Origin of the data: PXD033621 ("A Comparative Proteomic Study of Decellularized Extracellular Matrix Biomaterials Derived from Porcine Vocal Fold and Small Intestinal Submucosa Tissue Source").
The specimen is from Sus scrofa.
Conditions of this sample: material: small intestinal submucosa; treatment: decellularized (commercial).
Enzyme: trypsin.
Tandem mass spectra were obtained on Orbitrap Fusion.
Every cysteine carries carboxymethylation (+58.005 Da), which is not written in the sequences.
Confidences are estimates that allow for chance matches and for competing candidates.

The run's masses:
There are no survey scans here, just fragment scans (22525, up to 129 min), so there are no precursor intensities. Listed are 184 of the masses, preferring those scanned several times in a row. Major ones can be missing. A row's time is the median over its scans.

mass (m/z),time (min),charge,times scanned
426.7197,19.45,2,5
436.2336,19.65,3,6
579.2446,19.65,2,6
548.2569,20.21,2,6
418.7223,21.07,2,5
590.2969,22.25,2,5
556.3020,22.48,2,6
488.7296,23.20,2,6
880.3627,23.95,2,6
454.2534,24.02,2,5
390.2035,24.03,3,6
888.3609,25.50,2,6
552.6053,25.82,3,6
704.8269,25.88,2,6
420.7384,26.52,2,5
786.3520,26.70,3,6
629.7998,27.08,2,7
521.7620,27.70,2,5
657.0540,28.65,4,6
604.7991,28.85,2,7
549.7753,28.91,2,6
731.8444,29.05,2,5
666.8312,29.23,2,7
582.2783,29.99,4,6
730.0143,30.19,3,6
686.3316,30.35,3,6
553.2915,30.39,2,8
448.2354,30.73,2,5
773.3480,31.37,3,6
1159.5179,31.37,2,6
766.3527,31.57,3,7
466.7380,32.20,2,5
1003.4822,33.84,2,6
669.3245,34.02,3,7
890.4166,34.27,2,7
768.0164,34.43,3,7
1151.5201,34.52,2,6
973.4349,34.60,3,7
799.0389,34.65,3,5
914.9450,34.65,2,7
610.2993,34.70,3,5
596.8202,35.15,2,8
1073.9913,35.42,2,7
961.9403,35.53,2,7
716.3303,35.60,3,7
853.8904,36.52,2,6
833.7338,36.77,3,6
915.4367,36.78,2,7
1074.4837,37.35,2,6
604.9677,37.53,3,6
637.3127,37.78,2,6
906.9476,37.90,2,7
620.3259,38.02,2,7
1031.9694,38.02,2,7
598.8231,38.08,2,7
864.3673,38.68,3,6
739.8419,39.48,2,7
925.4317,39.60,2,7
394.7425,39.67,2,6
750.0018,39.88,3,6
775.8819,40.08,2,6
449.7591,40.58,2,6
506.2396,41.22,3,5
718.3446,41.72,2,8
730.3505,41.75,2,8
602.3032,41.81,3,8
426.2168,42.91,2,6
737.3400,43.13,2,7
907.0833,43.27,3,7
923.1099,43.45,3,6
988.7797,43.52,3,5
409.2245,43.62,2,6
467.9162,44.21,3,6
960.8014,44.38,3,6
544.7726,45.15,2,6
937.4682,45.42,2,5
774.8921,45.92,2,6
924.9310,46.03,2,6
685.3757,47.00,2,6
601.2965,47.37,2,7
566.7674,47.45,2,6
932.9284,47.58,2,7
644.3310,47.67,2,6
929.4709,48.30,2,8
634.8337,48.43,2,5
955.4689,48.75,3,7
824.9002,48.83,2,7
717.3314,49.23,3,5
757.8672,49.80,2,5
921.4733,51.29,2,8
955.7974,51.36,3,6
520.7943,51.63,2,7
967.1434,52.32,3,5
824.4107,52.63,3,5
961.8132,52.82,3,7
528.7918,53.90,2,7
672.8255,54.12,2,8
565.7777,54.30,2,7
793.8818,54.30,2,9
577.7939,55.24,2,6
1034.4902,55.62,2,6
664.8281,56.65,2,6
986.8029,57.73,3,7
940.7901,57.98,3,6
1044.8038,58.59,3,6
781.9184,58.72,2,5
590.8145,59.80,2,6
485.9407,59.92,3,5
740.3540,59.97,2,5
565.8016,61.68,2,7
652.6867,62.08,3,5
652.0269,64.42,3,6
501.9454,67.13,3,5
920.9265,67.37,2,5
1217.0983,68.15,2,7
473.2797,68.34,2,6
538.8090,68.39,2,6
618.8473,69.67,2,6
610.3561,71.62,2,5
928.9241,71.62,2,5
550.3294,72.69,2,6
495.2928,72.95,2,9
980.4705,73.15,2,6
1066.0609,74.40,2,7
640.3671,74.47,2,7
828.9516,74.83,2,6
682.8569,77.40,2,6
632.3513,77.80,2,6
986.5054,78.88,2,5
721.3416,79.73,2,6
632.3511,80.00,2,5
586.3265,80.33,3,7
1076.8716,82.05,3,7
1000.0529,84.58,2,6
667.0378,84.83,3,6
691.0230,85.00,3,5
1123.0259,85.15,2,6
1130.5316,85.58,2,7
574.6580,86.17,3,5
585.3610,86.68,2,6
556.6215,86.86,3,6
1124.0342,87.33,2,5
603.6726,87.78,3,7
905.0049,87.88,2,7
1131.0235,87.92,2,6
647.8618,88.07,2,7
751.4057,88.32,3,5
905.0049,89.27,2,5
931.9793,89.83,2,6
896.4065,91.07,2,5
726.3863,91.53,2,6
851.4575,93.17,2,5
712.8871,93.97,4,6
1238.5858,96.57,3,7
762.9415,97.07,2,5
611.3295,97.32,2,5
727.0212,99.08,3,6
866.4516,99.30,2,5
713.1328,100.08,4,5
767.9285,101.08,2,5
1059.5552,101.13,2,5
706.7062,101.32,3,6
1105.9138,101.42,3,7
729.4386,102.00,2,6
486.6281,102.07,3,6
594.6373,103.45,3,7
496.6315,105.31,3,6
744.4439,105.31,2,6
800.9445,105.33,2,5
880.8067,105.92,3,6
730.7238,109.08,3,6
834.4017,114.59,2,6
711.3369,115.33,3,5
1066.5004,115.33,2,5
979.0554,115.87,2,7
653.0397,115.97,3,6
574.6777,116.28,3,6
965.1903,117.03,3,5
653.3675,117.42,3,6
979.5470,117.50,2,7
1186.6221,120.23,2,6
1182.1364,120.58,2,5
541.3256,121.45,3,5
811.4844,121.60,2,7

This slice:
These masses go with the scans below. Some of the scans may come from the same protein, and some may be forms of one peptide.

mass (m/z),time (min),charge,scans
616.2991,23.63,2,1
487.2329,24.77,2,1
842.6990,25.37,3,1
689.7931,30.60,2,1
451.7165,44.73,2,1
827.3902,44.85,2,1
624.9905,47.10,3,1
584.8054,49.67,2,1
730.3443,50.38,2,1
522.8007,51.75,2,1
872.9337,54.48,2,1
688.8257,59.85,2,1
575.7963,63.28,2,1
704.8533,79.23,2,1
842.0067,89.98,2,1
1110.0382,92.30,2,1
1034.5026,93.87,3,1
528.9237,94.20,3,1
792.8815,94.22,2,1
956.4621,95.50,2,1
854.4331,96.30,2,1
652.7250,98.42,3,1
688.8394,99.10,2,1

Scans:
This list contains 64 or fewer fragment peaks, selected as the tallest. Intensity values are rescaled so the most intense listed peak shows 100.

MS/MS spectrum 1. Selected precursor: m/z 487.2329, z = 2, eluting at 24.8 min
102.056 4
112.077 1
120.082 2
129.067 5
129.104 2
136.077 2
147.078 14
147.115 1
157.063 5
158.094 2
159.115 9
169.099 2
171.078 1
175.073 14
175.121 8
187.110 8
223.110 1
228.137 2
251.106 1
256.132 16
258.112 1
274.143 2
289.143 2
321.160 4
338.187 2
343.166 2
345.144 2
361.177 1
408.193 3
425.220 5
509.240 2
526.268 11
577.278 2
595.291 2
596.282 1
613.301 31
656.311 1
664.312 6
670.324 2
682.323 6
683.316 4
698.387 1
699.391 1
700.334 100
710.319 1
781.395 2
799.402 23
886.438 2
Peaks accounted for: 136.08 is imm. Y; 147.08 is a2; 157.06 is b2-H2O; 158.09 is y1-NH3; 159.12 is int(SV-CO); 169.10 is int(SV-H2O); 175.07 is b2; 175.12 is y1; 187.11 is int(SV); 223.11 is int(SY-CO); 251.11 is int(SY); 256.13 is b3-H2O; 274.14 is b3; 321.16 is y2-NH3; 338.19 is y2; 343.17 is b4-H2O; 361.18 is b4; 408.19 is y3-NH3; 425.22 is y3; 509.24 is y4-NH3; 526.27 is y4; 595.29 is y5-H2O; 613.30 is y5; 682.32 is y6-H2O; 700.33 is y6; 781.40 is y7-H2O; 799.40 is y7; 886.44 is y8
Ranked matches:
- SSVSSTSYR (confidence 0.99)

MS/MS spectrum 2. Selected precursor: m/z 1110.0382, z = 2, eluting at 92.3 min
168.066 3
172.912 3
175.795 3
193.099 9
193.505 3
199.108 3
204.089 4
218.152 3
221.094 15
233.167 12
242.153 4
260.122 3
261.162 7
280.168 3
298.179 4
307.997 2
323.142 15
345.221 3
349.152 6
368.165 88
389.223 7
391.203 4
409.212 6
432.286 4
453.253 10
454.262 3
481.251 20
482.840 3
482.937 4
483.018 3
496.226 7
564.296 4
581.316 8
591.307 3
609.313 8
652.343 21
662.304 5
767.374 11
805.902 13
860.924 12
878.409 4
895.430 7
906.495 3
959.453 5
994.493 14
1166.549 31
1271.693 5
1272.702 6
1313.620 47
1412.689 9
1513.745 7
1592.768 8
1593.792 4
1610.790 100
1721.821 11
Peaks accounted for: 193.10 is a2; 199.11 is int(PT); 218.15 is y2; 221.09 is b2; 233.17 is int(FI-CO); 242.15 is int(IQ); 261.16 is int(FI); 280.17 is int(PTV-H2O); 298.18 is int(PTV); 368.17 is b3; 389.22 is int(FIQ); 432.29 is y4; 453.25 is a4; 481.25 is b4; 581.32 is a5; 591.31 is b5-H2O; 609.31 is b5; 652.34 is y6; 767.37 is y7; 805.90 is y15++; 860.92 is y16-H2O++; 878.41 is y8-NH3; 895.43 is y8; 906.50 is b8; 994.49 is y9; 1166.55 is y11; 1313.62 is y12; 1412.69 is y13; 1513.75 is y14; 1592.77 is y15-H2O; 1610.79 is y15; 1721.82 is y16-NH3
Ranked matches:
- GYFIQPTVFGDVQDGM[+31.9898]TIAK (confidence 0.90)

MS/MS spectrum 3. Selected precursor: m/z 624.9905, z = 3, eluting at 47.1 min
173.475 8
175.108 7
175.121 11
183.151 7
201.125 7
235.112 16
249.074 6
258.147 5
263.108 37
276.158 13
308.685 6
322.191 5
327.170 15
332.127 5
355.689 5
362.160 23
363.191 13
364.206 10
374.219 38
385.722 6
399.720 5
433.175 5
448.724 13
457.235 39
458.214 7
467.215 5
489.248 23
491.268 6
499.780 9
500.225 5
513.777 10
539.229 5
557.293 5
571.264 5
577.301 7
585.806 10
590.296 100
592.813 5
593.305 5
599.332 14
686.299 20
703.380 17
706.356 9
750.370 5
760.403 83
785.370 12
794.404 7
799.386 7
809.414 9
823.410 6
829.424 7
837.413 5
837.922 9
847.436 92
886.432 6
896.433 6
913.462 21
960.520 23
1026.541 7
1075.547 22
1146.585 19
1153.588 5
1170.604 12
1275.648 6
Peaks accounted for: 175.12 is y1; 201.13 is int(LS); 235.11 is int(FS); 258.15 is int(LSG); 355.69 is b6-NH3++; 364.21 is b6++; 374.22 is y3; 399.72 is b7++; 448.72 is b8-NH3++; 457.24 is b8++; 489.25 is y4; 513.78 is b9++; 557.29 is b10++; 585.81 is b11++; 590.30 is y5; 599.33 is b5; 703.38 is y6; 706.36 is y13++; 760.40 is y7; 823.41 is y15++; 829.42 is y8-H2O; 847.44 is y8; 896.43 is b8-NH3; 913.46 is b8; 960.52 is y9; 1026.54 is b9; 1075.55 is y10; 1146.59 is y11; 1170.60 is b11
Ranked matches:
- KVFSHQADLSGITDQAR (confidence 0.99)

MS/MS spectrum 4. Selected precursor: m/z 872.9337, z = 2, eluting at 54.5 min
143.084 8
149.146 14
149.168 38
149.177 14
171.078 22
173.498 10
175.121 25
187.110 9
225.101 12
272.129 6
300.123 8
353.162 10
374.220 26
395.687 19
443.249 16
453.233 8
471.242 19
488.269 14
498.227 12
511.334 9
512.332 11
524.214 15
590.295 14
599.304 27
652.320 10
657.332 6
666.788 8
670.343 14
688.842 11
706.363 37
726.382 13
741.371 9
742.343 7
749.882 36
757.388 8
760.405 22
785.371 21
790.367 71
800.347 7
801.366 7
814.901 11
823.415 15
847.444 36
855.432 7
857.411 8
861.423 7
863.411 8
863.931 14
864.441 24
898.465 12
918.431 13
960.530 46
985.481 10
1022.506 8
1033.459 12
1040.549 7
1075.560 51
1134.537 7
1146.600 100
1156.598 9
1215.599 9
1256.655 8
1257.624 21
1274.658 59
Against scan 3, the neutral mass is about 128.10 Da lighter. Recurring here: that scan's y5, y7, y8, y9, y10, y11, y13++ and y15++. Shifted by that mass: that scan's b5 to 471.24 (b4 here), b8 to 785.37 (b7 here), b9 to 898.47 (b8 here).
Peaks accounted for: 175.12 is y1; 353.16 is int(SHQ); 374.22 is y3; 443.25 is a4; 453.23 is b4-H2O; 471.24 is b4; 590.30 is y5; 599.30 is b5; 670.34 is b6; 706.36 is y13++; 741.37 is b14-H2O++; 749.88 is y14++; 760.41 is y7; 785.37 is b7; 814.90 is y15-NH3++; 823.42 is y15++; 847.44 is y8; 863.93 is p-H2O++; 864.44 is p-NH3++; 898.47 is b8; 960.53 is y9; 985.48 is b9; 1075.56 is y10; 1146.60 is y11; 1256.66 is b12; 1257.62 is y12-NH3; 1274.66 is y12
Ranked matches:
- VFSHQADLSGITDQAR (confidence 0.99)

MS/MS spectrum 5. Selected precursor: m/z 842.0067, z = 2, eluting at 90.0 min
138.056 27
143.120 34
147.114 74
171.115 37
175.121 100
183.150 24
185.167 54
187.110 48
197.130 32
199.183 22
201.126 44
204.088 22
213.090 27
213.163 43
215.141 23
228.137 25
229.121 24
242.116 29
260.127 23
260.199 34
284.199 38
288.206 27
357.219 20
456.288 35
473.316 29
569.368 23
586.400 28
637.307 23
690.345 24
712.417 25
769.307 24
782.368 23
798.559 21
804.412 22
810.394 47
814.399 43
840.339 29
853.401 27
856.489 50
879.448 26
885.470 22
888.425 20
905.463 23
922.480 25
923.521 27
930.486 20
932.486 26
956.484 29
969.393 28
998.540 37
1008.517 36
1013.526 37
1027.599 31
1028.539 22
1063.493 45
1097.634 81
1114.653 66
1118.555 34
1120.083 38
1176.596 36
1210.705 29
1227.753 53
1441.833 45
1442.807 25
Peaks accounted for: 147.11 is y1; 260.20 is y2; 357.22 is b3; 456.29 is b4; 473.32 is y4; 569.37 is b5; 586.40 is y5; 712.42 is b13++; 798.56 is y7; 885.47 is b8; 998.54 is b9; 1027.60 is y9; 1097.63 is b10; 1114.65 is y10; 1210.71 is b11; 1227.75 is y11; 1441.83 is y13
Ranked matches:
- KLDVLSNDLVINVLK (confidence 0.99)

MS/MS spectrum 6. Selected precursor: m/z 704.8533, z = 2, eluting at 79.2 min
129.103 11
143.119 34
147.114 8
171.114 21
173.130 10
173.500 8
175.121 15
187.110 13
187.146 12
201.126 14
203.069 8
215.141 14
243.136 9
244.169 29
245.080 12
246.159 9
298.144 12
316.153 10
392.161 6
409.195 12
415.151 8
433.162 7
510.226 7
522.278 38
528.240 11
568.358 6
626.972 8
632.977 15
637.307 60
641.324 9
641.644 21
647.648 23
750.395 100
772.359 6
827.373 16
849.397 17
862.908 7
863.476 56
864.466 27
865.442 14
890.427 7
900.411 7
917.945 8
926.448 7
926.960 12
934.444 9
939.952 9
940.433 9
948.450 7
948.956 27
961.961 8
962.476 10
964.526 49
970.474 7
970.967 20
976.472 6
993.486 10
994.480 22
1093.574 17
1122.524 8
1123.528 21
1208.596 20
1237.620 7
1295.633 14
Peaks accounted for: 173.13 is a2; 175.12 is y1; 187.15 is int(TL-CO); 201.13 is b2; 203.07 is int(SD); 215.14 is int(TL); 245.08 is int(DE); 246.16 is y2; 298.14 is b3-H2O; 316.15 is b3; 392.16 is y3-NH3; 409.20 is y3; 433.16 is int(SDET); 522.28 is y4; 528.24 is b5-H2O; 637.31 is y5; 641.32 is b6-H2O; 750.40 is y6; 863.48 is y7; 964.53 is y8; 1093.57 is y9; 1208.60 is y10; 1295.63 is y11
Ranked matches:
- LSDETLLDIM[+31.9898]AR (confidence 0.90)

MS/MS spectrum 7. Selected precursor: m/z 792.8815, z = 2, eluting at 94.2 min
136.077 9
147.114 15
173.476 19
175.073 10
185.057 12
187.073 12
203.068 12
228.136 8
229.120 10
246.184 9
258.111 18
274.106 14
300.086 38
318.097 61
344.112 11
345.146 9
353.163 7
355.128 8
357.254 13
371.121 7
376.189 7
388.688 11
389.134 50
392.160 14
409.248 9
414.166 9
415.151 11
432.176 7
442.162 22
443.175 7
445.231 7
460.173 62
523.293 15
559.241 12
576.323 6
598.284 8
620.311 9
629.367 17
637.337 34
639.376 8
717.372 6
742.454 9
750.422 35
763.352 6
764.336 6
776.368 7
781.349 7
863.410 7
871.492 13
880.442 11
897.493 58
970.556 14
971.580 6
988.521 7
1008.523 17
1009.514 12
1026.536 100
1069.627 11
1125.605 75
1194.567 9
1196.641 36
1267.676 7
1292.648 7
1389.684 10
Peaks accounted for: 136.08 is imm. Y; 147.11 is y1; 175.07 is a2; 185.06 is b2-H2O; 187.07 is int(DA); 203.07 is b2; 228.14 is int(IN); 229.12 is int(VE); 246.18 is y2; 258.11 is int(DAA); 274.11 is int(SDA); 300.09 is b3-H2O; 318.10 is b3; 345.15 is int(SDAA); 371.12 is b4-H2O; 376.19 is int(VEF); 389.13 is b4; 392.16 is int(NNY); 409.25 is y3; 432.18 is a5; 442.16 is b5-H2O; 460.17 is b5; 523.29 is y4; 559.24 is b6; 620.31 is y5-NH3; 637.34 is y5; 750.42 is y6; 897.49 is y7; 1008.52 is y8-H2O; 1009.51 is y8-NH3; 1026.54 is y8; 1125.61 is y9; 1196.64 is y10; 1267.68 is y11
Ranked matches:
- DSDAAVEFINNYVK (confidence 0.99)

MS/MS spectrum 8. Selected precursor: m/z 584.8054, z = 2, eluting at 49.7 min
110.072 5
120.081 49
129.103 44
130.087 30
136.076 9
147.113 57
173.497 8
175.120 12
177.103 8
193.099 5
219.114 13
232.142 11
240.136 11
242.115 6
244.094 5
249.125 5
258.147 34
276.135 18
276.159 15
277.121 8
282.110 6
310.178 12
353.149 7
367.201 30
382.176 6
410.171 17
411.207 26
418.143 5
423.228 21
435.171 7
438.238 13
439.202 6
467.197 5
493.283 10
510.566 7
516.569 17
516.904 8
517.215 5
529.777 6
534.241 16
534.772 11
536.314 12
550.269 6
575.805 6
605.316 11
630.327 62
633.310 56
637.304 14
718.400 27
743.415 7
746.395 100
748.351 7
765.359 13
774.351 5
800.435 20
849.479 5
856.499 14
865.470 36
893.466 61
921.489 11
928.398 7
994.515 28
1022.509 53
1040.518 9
Peaks accounted for: 120.08 is imm. F; 129.10 is y1-H2O; 130.09 is y1-NH3; 147.11 is y1; 249.13 is int(FE-CO); 258.15 is y2-H2O; 276.16 is y2; 277.12 is int(FE); 418.14 is b3-NH3; 423.23 is y3; 435.17 is b3; 517.22 is b4-NH3; 534.24 is b4; 536.31 is y4; 575.81 is p-H2O++; 605.32 is a5; 633.31 is b5; 718.40 is a6; 746.40 is b6; 849.48 is y7; 865.47 is a7; 893.47 is b7; 994.52 is a8; 1022.51 is b8
Ranked matches:
- M[+31.9898]RDVVLFEK (confidence 0.85)

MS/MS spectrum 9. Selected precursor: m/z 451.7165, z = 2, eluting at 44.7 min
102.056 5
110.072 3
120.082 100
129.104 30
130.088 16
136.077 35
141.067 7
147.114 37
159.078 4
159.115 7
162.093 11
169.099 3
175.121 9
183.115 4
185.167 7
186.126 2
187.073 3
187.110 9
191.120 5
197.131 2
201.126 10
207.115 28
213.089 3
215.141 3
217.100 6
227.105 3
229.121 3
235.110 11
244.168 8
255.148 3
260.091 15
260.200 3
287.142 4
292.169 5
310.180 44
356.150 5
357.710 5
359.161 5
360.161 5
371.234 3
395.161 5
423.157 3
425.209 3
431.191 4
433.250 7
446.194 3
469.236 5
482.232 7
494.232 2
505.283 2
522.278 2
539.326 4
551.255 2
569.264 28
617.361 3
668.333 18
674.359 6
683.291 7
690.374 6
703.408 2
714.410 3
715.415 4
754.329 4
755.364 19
Peaks accounted for: 120.08 is imm. F; 129.10 is y1-H2O; 130.09 is y1-NH3; 136.08 is imm. Y; 147.11 is y1; 159.12 is int(SV-CO); 169.10 is int(SV-H2O); 187.11 is int(SV); 207.12 is a2; 217.10 is b2-H2O; 235.11 is b2; 260.09 is int(SGD); 292.17 is y2-H2O; 310.18 is y2; 359.16 is int(VSGD); 423.16 is int(SGDY); 425.21 is y3; 482.23 is y4; 551.26 is y5-H2O; 569.26 is y5; 668.33 is y6; 755.36 is y7
Ranked matches:
- FSVSGDYK (confidence 0.99)

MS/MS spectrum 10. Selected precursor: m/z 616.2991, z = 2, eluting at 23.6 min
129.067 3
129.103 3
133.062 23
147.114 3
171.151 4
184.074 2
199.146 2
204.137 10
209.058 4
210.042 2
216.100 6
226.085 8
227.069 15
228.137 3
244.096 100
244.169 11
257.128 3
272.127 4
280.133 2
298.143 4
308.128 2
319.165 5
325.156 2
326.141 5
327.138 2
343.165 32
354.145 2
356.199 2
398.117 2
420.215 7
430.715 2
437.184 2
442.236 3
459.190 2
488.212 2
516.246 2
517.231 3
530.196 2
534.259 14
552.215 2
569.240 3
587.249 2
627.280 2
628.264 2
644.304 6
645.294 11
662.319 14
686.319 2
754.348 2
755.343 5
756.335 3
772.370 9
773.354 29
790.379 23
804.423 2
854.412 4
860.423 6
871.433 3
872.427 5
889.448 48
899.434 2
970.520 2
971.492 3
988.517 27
Peaks accounted for: 129.10 is y1-H2O; 147.11 is y1; 171.15 is int(VV-CO); 199.15 is int(VV); 204.14 is y2; 216.10 is a2; 226.09 is b2-H2O; 227.07 is b2-NH3; 228.14 is int(QV); 244.10 is b2; 257.13 is int(QQ); 319.17 is y3; 325.16 is b3-H2O; 326.14 is b3-NH3; 343.17 is b3; 356.20 is int(VQQ); 420.22 is y4; 442.24 is b4; 459.19 is int(QNTD); 516.25 is y5-H2O; 517.23 is y5-NH3; 534.26 is y5; 644.30 is y6-H2O; 645.29 is y6-NH3; 662.32 is y6; 772.37 is y7-H2O; 773.35 is y7-NH3; 790.38 is y7; 871.43 is y8-H2O; 872.43 is y8-NH3; 889.45 is y8; 971.49 is y9-NH3; 988.52 is y9
Ranked matches:
- DQVVQQNTDGK (confidence 0.99)

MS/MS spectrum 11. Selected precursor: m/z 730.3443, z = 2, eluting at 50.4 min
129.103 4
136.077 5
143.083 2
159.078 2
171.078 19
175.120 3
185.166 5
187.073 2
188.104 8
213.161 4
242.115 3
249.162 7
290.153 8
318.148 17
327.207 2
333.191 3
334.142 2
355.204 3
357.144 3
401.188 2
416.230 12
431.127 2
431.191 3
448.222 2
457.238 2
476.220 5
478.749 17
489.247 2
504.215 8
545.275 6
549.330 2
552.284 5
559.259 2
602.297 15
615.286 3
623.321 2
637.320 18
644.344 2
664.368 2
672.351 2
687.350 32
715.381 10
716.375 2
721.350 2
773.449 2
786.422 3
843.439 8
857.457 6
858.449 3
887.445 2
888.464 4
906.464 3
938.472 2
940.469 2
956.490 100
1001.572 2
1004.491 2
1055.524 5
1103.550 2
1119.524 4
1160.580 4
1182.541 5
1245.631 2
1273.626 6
Peaks accounted for: 143.08 is int(P[+15.9949]G-CO); 159.08 is a2; 171.08 is int(P[+15.9949]G); 175.12 is y1; 187.07 is b2; 242.12 is int(P[+15.9949]GA); 318.15 is int(P[+15.9949]GF); 355.20 is int(P[+15.9949]GAL); 357.14 is b4; 416.23 is y4; 476.22 is a5; 478.75 is y10++; 504.22 is b5; 545.28 is y5; 552.28 is y11++; 559.26 is int(P[+15.9949]GFP[+15.9949]GA); 602.30 is y6; 637.32 is y13++; 715.38 is y7; 721.35 is p-H2O++; 786.42 is y8; 843.44 is y9; 938.47 is y10-H2O; 956.49 is y10; 1103.55 is y11; 1160.58 is y12; 1273.63 is y13
Ranked matches:
- GEP[+15.9949]GFP[+15.9949]GALGEP[+15.9949]GAR (confidence 0.75)

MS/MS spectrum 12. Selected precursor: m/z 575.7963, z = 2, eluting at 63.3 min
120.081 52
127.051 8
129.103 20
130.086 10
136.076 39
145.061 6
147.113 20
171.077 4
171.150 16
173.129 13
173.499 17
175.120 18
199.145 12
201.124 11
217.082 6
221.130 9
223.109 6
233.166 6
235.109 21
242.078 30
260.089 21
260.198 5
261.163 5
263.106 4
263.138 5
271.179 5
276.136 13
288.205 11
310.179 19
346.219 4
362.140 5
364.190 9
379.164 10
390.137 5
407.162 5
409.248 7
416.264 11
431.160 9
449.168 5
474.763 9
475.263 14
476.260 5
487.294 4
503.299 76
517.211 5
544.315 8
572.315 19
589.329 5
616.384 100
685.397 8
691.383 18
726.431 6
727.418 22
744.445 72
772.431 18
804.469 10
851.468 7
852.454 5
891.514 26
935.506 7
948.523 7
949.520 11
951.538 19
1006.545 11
Peaks accounted for: 120.08 is imm. F; 127.05 is b2-H2O; 145.06 is b2; 173.13 is int(LS-CO); 175.12 is y1; 201.12 is int(LS); 235.11 is int(DF-CO); 242.08 is b3-H2O; 260.09 is b3; 263.11 is int(DF); 271.18 is y2-NH3; 276.14 is int(FQ); 288.21 is y2; 379.16 is a4; 407.16 is b4; 416.26 is y3; 503.30 is y4; 517.21 is b5-H2O; 616.38 is y5; 726.43 is y6-H2O; 727.42 is y6-NH3; 744.45 is y6; 891.51 is y7; 1006.55 is y8
Ranked matches:
- GSDFQLSQLR (confidence 0.99)

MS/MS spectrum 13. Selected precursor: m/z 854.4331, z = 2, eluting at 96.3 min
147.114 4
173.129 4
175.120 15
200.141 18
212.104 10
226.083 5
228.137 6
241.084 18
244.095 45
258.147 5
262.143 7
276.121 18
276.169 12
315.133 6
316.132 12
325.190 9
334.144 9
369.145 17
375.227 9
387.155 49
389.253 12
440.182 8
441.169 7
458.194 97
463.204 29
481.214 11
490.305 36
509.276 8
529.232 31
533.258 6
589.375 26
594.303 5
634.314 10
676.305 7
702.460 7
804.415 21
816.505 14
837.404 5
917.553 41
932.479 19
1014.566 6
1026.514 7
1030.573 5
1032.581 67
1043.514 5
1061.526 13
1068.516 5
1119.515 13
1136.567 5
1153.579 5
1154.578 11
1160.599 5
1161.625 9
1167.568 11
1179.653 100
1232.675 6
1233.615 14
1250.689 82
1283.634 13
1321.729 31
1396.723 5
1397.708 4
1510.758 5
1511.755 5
Peaks accounted for: 175.12 is y1; 200.14 is int(NI-CO); 228.14 is int(NI); 241.08 is b2-H2O; 244.10 is int(DQ); 276.17 is y2; 315.13 is int(DQA); 334.14 is int(AFD); 369.15 is b3-H2O; 387.16 is b3; 389.25 is y3; 440.18 is b4-H2O; 441.17 is b4-NH3; 458.19 is b4; 490.31 is y4; 529.23 is b5; 589.38 is y5; 676.31 is b6; 702.46 is y6; 816.51 is y7; 917.55 is y8; 1014.57 is y9-H2O; 1032.58 is y9; 1119.52 is b10; 1179.65 is y10; 1232.68 is y11-H2O; 1250.69 is y11; 1321.73 is y12
Ranked matches:
- [+42.0106]-TDQAAFDTNIVTLTR (confidence 0.99)

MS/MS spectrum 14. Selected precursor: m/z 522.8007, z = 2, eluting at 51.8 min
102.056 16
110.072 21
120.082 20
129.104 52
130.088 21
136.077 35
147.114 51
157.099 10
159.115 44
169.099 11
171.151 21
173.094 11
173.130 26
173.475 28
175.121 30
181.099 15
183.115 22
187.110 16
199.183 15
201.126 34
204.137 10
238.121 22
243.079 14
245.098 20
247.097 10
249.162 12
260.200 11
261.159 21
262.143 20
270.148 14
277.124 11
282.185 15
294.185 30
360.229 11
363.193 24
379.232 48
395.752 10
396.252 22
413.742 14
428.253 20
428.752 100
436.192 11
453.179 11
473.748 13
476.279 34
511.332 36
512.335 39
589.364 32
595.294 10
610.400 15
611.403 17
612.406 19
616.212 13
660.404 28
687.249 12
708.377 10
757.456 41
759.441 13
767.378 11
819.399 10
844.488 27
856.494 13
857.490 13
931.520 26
Peaks accounted for: 129.10 is y1-H2O; 130.09 is y1-NH3; 147.11 is y1; 173.13 is a2; 183.12 is b2-H2O; 201.13 is b2; 262.14 is y2; 270.15 is b3-H2O; 282.19 is int(PAI); 363.19 is y3; 379.23 is y7++; 413.74 is y8-H2O++; 476.28 is y4; 589.36 is y5; 660.40 is y6; 757.46 is y7; 844.49 is y8; 931.52 is y9
Ranked matches:
- LSSPAIITDK (confidence 0.99)

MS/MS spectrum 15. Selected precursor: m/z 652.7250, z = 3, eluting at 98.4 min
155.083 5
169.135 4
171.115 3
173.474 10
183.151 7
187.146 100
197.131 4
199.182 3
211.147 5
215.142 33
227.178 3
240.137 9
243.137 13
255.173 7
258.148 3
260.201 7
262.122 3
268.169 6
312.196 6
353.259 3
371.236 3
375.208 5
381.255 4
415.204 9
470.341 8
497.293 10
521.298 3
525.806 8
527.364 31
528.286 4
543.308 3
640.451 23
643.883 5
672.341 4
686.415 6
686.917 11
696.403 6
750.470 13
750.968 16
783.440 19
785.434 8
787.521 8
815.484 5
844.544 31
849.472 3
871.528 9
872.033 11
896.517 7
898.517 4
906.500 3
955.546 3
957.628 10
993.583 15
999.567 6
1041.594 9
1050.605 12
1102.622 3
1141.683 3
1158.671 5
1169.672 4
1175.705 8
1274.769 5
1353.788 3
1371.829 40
Peaks accounted for: 155.08 is int(GP); 171.12 is int(LG); 183.15 is int(PI-CO); 187.15 is y3++; 197.13 is b2-H2O; 199.18 is int(II-CO); 211.15 is int(PI); 215.14 is b2; 227.18 is int(II); 240.14 is int(EK-H2O); 243.14 is int(IE); 258.15 is int(EK); 260.20 is y2; 268.17 is int(LGP); 371.24 is int(IEK); 375.21 is int(GFLG); 381.26 is int(LGPI); 415.20 is int(PVW[+31.9898]); 470.34 is y4; 527.36 is y5; 528.29 is int(PVW[+31.9898]L); 640.45 is y6; 686.42 is y12++; 750.47 is y13++; 750.97 is y13++ isotope; 787.52 is y7; 844.54 is y8; 871.53 is y15++; 872.03 is y15++ isotope; 957.63 is y9; 999.57 is b8; 1141.68 is a10; 1158.67 is y10-NH3; 1169.67 is b10; 1175.71 is y10; 1274.77 is y11; 1371.83 is y12
Ranked matches:
- TIIEKPVW[+31.9898]LGFLGPIIK (confidence 0.90)

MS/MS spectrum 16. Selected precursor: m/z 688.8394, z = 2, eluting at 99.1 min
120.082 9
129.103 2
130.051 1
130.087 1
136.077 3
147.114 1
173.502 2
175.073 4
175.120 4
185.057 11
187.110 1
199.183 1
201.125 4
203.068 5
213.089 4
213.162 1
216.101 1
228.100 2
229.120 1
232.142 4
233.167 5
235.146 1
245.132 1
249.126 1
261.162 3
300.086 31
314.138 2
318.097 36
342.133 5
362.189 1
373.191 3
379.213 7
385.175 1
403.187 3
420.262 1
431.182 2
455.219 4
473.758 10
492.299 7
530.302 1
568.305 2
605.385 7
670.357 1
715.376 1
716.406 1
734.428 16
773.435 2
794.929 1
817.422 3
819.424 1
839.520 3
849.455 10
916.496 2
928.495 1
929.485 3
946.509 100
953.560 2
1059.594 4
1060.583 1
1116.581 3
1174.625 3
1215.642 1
Peaks accounted for: 120.08 is imm. F; 175.07 is a2; 175.12 is y1; 185.06 is b2-H2O; 201.13 is int(DL-CO); 203.07 is b2; 213.09 is int(PD); 229.12 is int(DL); 232.14 is y2; 233.17 is int(LF-CO); 261.16 is int(LF); 300.09 is b3-H2O; 318.10 is b3; 342.13 is int(PDE); 362.19 is y3-NH3; 379.21 is y3; 403.19 is a4; 431.18 is b4; 455.22 is int(LPDE); 473.76 is y8++; 492.30 is y4; 530.30 is y9++; 568.31 is int(PDELL); 605.39 is y5; 715.38 is int(PDELLF); 734.43 is y6; 849.46 is y7; 928.50 is y8-H2O; 929.49 is y8-NH3; 946.51 is y8; 1059.59 is y9; 1174.63 is y10
Ranked matches:
- DSDLPDELLFGR (confidence 0.99)

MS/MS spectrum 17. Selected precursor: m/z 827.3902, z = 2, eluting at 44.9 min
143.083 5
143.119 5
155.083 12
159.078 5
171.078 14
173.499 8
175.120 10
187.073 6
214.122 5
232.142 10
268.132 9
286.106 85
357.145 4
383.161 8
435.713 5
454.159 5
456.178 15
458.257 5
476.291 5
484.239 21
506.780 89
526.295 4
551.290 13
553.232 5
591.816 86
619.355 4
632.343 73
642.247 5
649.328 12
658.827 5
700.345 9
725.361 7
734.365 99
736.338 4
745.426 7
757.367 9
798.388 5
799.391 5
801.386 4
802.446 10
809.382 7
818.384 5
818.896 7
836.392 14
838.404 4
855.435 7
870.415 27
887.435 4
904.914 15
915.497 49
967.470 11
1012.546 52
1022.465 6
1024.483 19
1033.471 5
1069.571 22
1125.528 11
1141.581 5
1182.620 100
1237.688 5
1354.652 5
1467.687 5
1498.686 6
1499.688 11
Peaks accounted for: 143.08 is int(P[+15.9949]G-CO); 155.08 is int(GP); 159.08 is a2; 171.08 is int(P[+15.9949]G); 175.12 is y1; 187.07 is b2; 268.13 is int(P[+15.9949]GP); 286.11 is int(P[+15.9949]GD); 357.15 is b4; 383.16 is int(DP[+15.9949]GP); 454.16 is b5-H2O; 456.18 is int(P[+15.9949]GDP[+15.9949]G); 458.26 is y9++; 506.78 is y10++; 526.30 is y11-H2O++; 551.29 is int(P[+15.9949]GPP[+15.9949]GL); 553.23 is int(P[+15.9949]GDP[+15.9949]GP); 591.82 is y12++; 632.34 is y6; 642.25 is b7; 649.33 is y13++; 725.36 is y15-H2O++; 734.37 is y15++; 745.43 is y7; 802.45 is y8; 818.38 is p-H2O++; 818.90 is p-NH3++; 915.50 is y9; 1012.55 is y10; 1022.47 is b11; 1069.57 is y11; 1182.62 is y12; 1354.65 is y14
Ranked matches:
- GEP[+15.9949]GDP[+15.9949]GPP[+15.9949]GLP[+15.9949]GTSVR (confidence 0.75)

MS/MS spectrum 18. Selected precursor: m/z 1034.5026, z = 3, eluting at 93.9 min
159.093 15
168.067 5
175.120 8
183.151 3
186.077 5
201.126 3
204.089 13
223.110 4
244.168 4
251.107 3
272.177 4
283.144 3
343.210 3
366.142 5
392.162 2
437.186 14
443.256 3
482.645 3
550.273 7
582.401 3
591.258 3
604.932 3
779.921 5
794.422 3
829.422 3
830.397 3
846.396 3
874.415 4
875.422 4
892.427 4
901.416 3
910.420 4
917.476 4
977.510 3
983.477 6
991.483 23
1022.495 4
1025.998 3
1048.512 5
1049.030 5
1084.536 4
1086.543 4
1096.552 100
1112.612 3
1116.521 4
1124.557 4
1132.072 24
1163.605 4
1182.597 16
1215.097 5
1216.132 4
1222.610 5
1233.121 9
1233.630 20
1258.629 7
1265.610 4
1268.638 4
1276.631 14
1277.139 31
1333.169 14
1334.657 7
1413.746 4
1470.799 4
Peaks accounted for: 159.09 is imm. W; 175.12 is y1; 201.13 is int(LS); 223.11 is a2; 251.11 is b2; 437.19 is b3; 550.27 is b4; 779.92 is y13++; 892.43 is b8-H2O; 983.48 is y16++; 1096.55 is y18++; 1132.07 is y19++; 1182.60 is y20++; 1233.12 is y21++; 1233.63 is y21++ isotope; 1276.63 is y22++; 1277.14 is y22++ isotope; 1333.17 is y23++
Ranked matches:
- SYWLSTTAP[+15.9949]LP[+15.9949]M[+15.9949]M[+15.9949]PVAEEEIRPYISR (confidence 0.15)
- SYWLSTTAPLP[+15.9949]M[+15.9949]M[+15.9949]PVAEEEIRP[+15.9949]YISR (confidence 0.05)
- SYWLSTTAPLPM[+15.9949]M[+15.9949]P[+15.9949]VAEEEIRP[+15.9949]YISR (confidence 0.05)
Too few site-determining ions to place the modification firmly.

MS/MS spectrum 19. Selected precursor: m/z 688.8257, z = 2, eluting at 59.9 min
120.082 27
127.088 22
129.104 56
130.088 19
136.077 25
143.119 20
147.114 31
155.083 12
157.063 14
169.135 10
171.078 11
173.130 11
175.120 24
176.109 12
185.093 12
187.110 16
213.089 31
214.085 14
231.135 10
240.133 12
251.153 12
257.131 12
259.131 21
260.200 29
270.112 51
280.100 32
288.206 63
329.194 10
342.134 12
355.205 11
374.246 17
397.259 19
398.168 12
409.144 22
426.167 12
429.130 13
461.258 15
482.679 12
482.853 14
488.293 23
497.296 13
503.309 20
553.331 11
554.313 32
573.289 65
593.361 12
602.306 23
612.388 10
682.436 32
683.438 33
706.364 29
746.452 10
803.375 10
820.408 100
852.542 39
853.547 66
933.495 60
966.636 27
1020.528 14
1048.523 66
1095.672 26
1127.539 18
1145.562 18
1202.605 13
Peaks accounted for: 129.10 is y1-H2O; 130.09 is y1-NH3; 147.11 is y1; 157.06 is b2-H2O; 214.09 is b3-H2O; 260.20 is y2; 270.11 is int(GPD); 374.25 is y3; 426.17 is b5-H2O; 488.29 is y4; 573.29 is y9++; 706.36 is y5; 803.38 is y6-NH3; 820.41 is y6; 933.50 is y7; 1048.52 is y8; 1202.61 is y10
Ranked matches:
- SSGPDLNW[+31.9898]NNLK (confidence 0.90)

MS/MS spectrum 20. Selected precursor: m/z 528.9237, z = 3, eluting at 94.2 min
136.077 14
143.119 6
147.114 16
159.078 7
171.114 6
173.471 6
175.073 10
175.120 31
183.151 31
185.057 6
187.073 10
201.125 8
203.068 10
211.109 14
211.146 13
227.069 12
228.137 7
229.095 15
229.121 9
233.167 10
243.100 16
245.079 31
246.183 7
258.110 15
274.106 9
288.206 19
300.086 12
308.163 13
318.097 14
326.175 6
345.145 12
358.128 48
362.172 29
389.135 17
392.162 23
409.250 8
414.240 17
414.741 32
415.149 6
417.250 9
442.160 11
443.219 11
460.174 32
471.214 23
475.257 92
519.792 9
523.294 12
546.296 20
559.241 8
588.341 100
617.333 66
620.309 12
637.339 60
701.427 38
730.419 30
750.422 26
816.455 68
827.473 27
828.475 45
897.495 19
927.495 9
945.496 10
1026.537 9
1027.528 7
The same neutral mass as scan 7, in a different charge state and at about the same time. The peaks in common include scan 7's y1, y2, y3, y4, y5, y6, y7 and y8.
Peaks accounted for: 136.08 is imm. Y; 147.11 is y1; 175.07 is a2; 185.06 is b2-H2O; 203.07 is b2; 246.18 is y2; 258.11 is int(DAA); 274.11 is int(SDA); 300.09 is b3-H2O; 318.10 is b3; 345.15 is int(SDAA); 389.14 is b4; 392.16 is int(NNY); 409.25 is y3; 442.16 is b5-H2O; 460.17 is b5; 523.29 is y4; 559.24 is b6; 620.31 is y5-NH3; 637.34 is y5; 750.42 is y6; 897.50 is y7; 1026.54 is y8
Ranked matches:
- DSDAAVEFINNYVK (confidence 0.99)

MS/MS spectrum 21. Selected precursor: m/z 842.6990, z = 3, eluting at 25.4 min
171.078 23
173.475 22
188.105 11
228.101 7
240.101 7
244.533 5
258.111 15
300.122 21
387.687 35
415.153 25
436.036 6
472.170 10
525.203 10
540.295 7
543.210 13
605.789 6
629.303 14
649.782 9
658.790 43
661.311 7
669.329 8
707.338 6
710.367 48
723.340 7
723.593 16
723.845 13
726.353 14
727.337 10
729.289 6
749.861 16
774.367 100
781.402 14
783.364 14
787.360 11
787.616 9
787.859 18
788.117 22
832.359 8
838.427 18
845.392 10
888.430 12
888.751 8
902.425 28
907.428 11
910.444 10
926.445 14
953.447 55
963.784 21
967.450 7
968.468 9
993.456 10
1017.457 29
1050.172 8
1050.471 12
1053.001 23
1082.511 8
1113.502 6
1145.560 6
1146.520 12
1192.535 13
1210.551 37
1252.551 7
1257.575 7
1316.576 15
Peaks accounted for: none
Ranked matches: no confident match

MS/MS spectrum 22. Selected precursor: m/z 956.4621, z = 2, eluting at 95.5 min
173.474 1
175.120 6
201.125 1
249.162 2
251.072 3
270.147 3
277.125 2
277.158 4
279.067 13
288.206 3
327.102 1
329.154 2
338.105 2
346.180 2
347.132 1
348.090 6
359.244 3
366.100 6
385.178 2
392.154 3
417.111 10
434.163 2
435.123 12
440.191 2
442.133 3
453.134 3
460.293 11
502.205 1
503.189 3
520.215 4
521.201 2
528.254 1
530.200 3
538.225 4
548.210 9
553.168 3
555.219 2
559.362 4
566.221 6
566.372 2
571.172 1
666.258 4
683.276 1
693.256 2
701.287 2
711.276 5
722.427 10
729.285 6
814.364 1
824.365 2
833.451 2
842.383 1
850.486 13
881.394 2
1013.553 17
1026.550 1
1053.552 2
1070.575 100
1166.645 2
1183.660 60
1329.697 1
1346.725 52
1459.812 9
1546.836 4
Peaks accounted for: 175.12 is y1; 201.13 is int(SL); 249.16 is int(LY-CO); 251.07 is a2; 277.16 is int(LY); 279.07 is b2; 288.21 is y2; 338.11 is a3; 348.09 is b3-H2O; 359.24 is y3; 366.10 is b3; 435.12 is b4-H2O; 453.13 is b4; 460.29 is y4; 538.23 is a5; 548.21 is b5-H2O; 559.36 is y5; 566.22 is b5; 701.29 is a6; 711.28 is b6-H2O; 722.43 is y6; 729.29 is b6; 824.37 is b7-H2O; 850.49 is y7; 1013.55 is y8; 1053.55 is y9-NH3; 1070.58 is y9; 1183.66 is y10; 1329.70 is y11-NH3; 1346.73 is y11; 1459.81 is y12; 1546.84 is y13
Ranked matches:
- M[+31.9898]DSSLYLGYQYVTALR (confidence 0.85)

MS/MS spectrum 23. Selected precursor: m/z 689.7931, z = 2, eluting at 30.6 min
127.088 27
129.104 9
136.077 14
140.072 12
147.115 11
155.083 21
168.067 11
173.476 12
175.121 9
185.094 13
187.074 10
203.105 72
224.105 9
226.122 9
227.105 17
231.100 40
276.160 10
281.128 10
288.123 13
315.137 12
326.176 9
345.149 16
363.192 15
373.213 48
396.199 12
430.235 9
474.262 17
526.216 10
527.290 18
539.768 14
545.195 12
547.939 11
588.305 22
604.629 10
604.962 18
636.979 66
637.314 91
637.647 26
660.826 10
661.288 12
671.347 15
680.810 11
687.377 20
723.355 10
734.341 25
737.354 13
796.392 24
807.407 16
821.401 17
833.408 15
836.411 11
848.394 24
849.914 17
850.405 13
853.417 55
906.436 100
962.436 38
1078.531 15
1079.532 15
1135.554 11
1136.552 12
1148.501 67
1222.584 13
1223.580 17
Peaks accounted for: 129.10 is y1-H2O; 147.12 is y1; 203.11 is a2; 231.10 is b2; 276.16 is y2; 288.12 is b3; 373.21 is y3; 474.26 is y4; 588.31 is y5; 687.38 is y6; 848.39 is y7; 962.44 is y8; 1148.50 is y10
Ranked matches:
- TEGENCVNTPEK (confidence 0.99)

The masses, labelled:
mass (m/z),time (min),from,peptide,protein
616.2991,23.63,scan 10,DQVVQQNTDGK,TF
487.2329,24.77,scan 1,SSVSSTSYR,PRPH
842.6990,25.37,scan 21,unknown,-
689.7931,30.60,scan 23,TEGENCVNTPEK,TF
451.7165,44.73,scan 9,FSVSGDYK,Serpin domain-containing protein (A0A8D0S8K0)
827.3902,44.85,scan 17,GEP[+15.9949]GDP[+15.9949]GPP[+15.9949]GLP[+15.9949]GTSVR (uncertain),"COL4A2, if the peptide is right"
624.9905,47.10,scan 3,KVFSHQADLSGITDQAR,Serpin domain-containing protein (A0A8D0S8K0)
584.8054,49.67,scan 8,M[+31.9898]RDVVLFEK,PLG
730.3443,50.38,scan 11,GEP[+15.9949]GFP[+15.9949]GALGEP[+15.9949]GAR (uncertain),"COL4A2, if the peptide is right"
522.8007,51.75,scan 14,LSSPAIITDK,PLG
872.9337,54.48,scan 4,VFSHQADLSGITDQAR,Serpin domain-containing protein (A0A8D0S8K0)
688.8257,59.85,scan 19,SSGPDLNW[+31.9898]NNLK,TF
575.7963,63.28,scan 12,GSDFQLSQLR,a variant or close relative of TF
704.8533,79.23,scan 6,LSDETLLDIM[+31.9898]AR,HKDC1
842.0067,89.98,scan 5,KLDVLSNDLVINVLK,FBP1
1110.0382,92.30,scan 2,GYFIQPTVFGDVQDGM[+31.9898]TIAK,ALDH2
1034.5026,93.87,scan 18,SYWLSTTAP[+15.9949]LP[+15.9949]M[+15.9949]M[+15.9949]PVAEEEIRPYISR (only a guess),"COL4A2, if the peptide is right"
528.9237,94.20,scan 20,DSDAAVEFINNYVK,Serpin domain-containing protein (A0A8D0S8K0)
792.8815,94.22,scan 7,DSDAAVEFINNYVK,Serpin domain-containing protein (A0A8D0S8K0)
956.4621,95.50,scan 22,M[+31.9898]DSSLYLGYQYVTALR,TF
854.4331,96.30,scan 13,[+42.0106]-TDQAAFDTNIVTLTR,FBP1
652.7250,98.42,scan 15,TIIEKPVW[+31.9898]LGFLGPIIK,Ceruloplasmin (I3VKE6)
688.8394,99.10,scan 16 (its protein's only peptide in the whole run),DSDLPDELLFGR,LANCL2 (rests on one peptide)

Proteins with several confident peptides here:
- Scans 3, 4, 7, 9 and 20: 4 peptides of Serpin domain-containing protein (A0A8D0S8K0). These scans cover residues 224-237, 367-374 and 386-402 of its 471 residues.
- Scans 5 and 13: 2 peptides of Fructose-1,6-bisphosphatase 1 (FBP1, P00636). These scans cover residues 2-16 and 73-87 of its 338 residues.
- Scans 8 and 14: 2 peptides of Plasminogen (PLG, P06867). These scans cover residues 88-96 and 670-679 of its 809 residues.
- Scans 10, 12, 19, 22 and 23: 5 peptides of Serotransferrin (TF, P09571) or of its close relatives.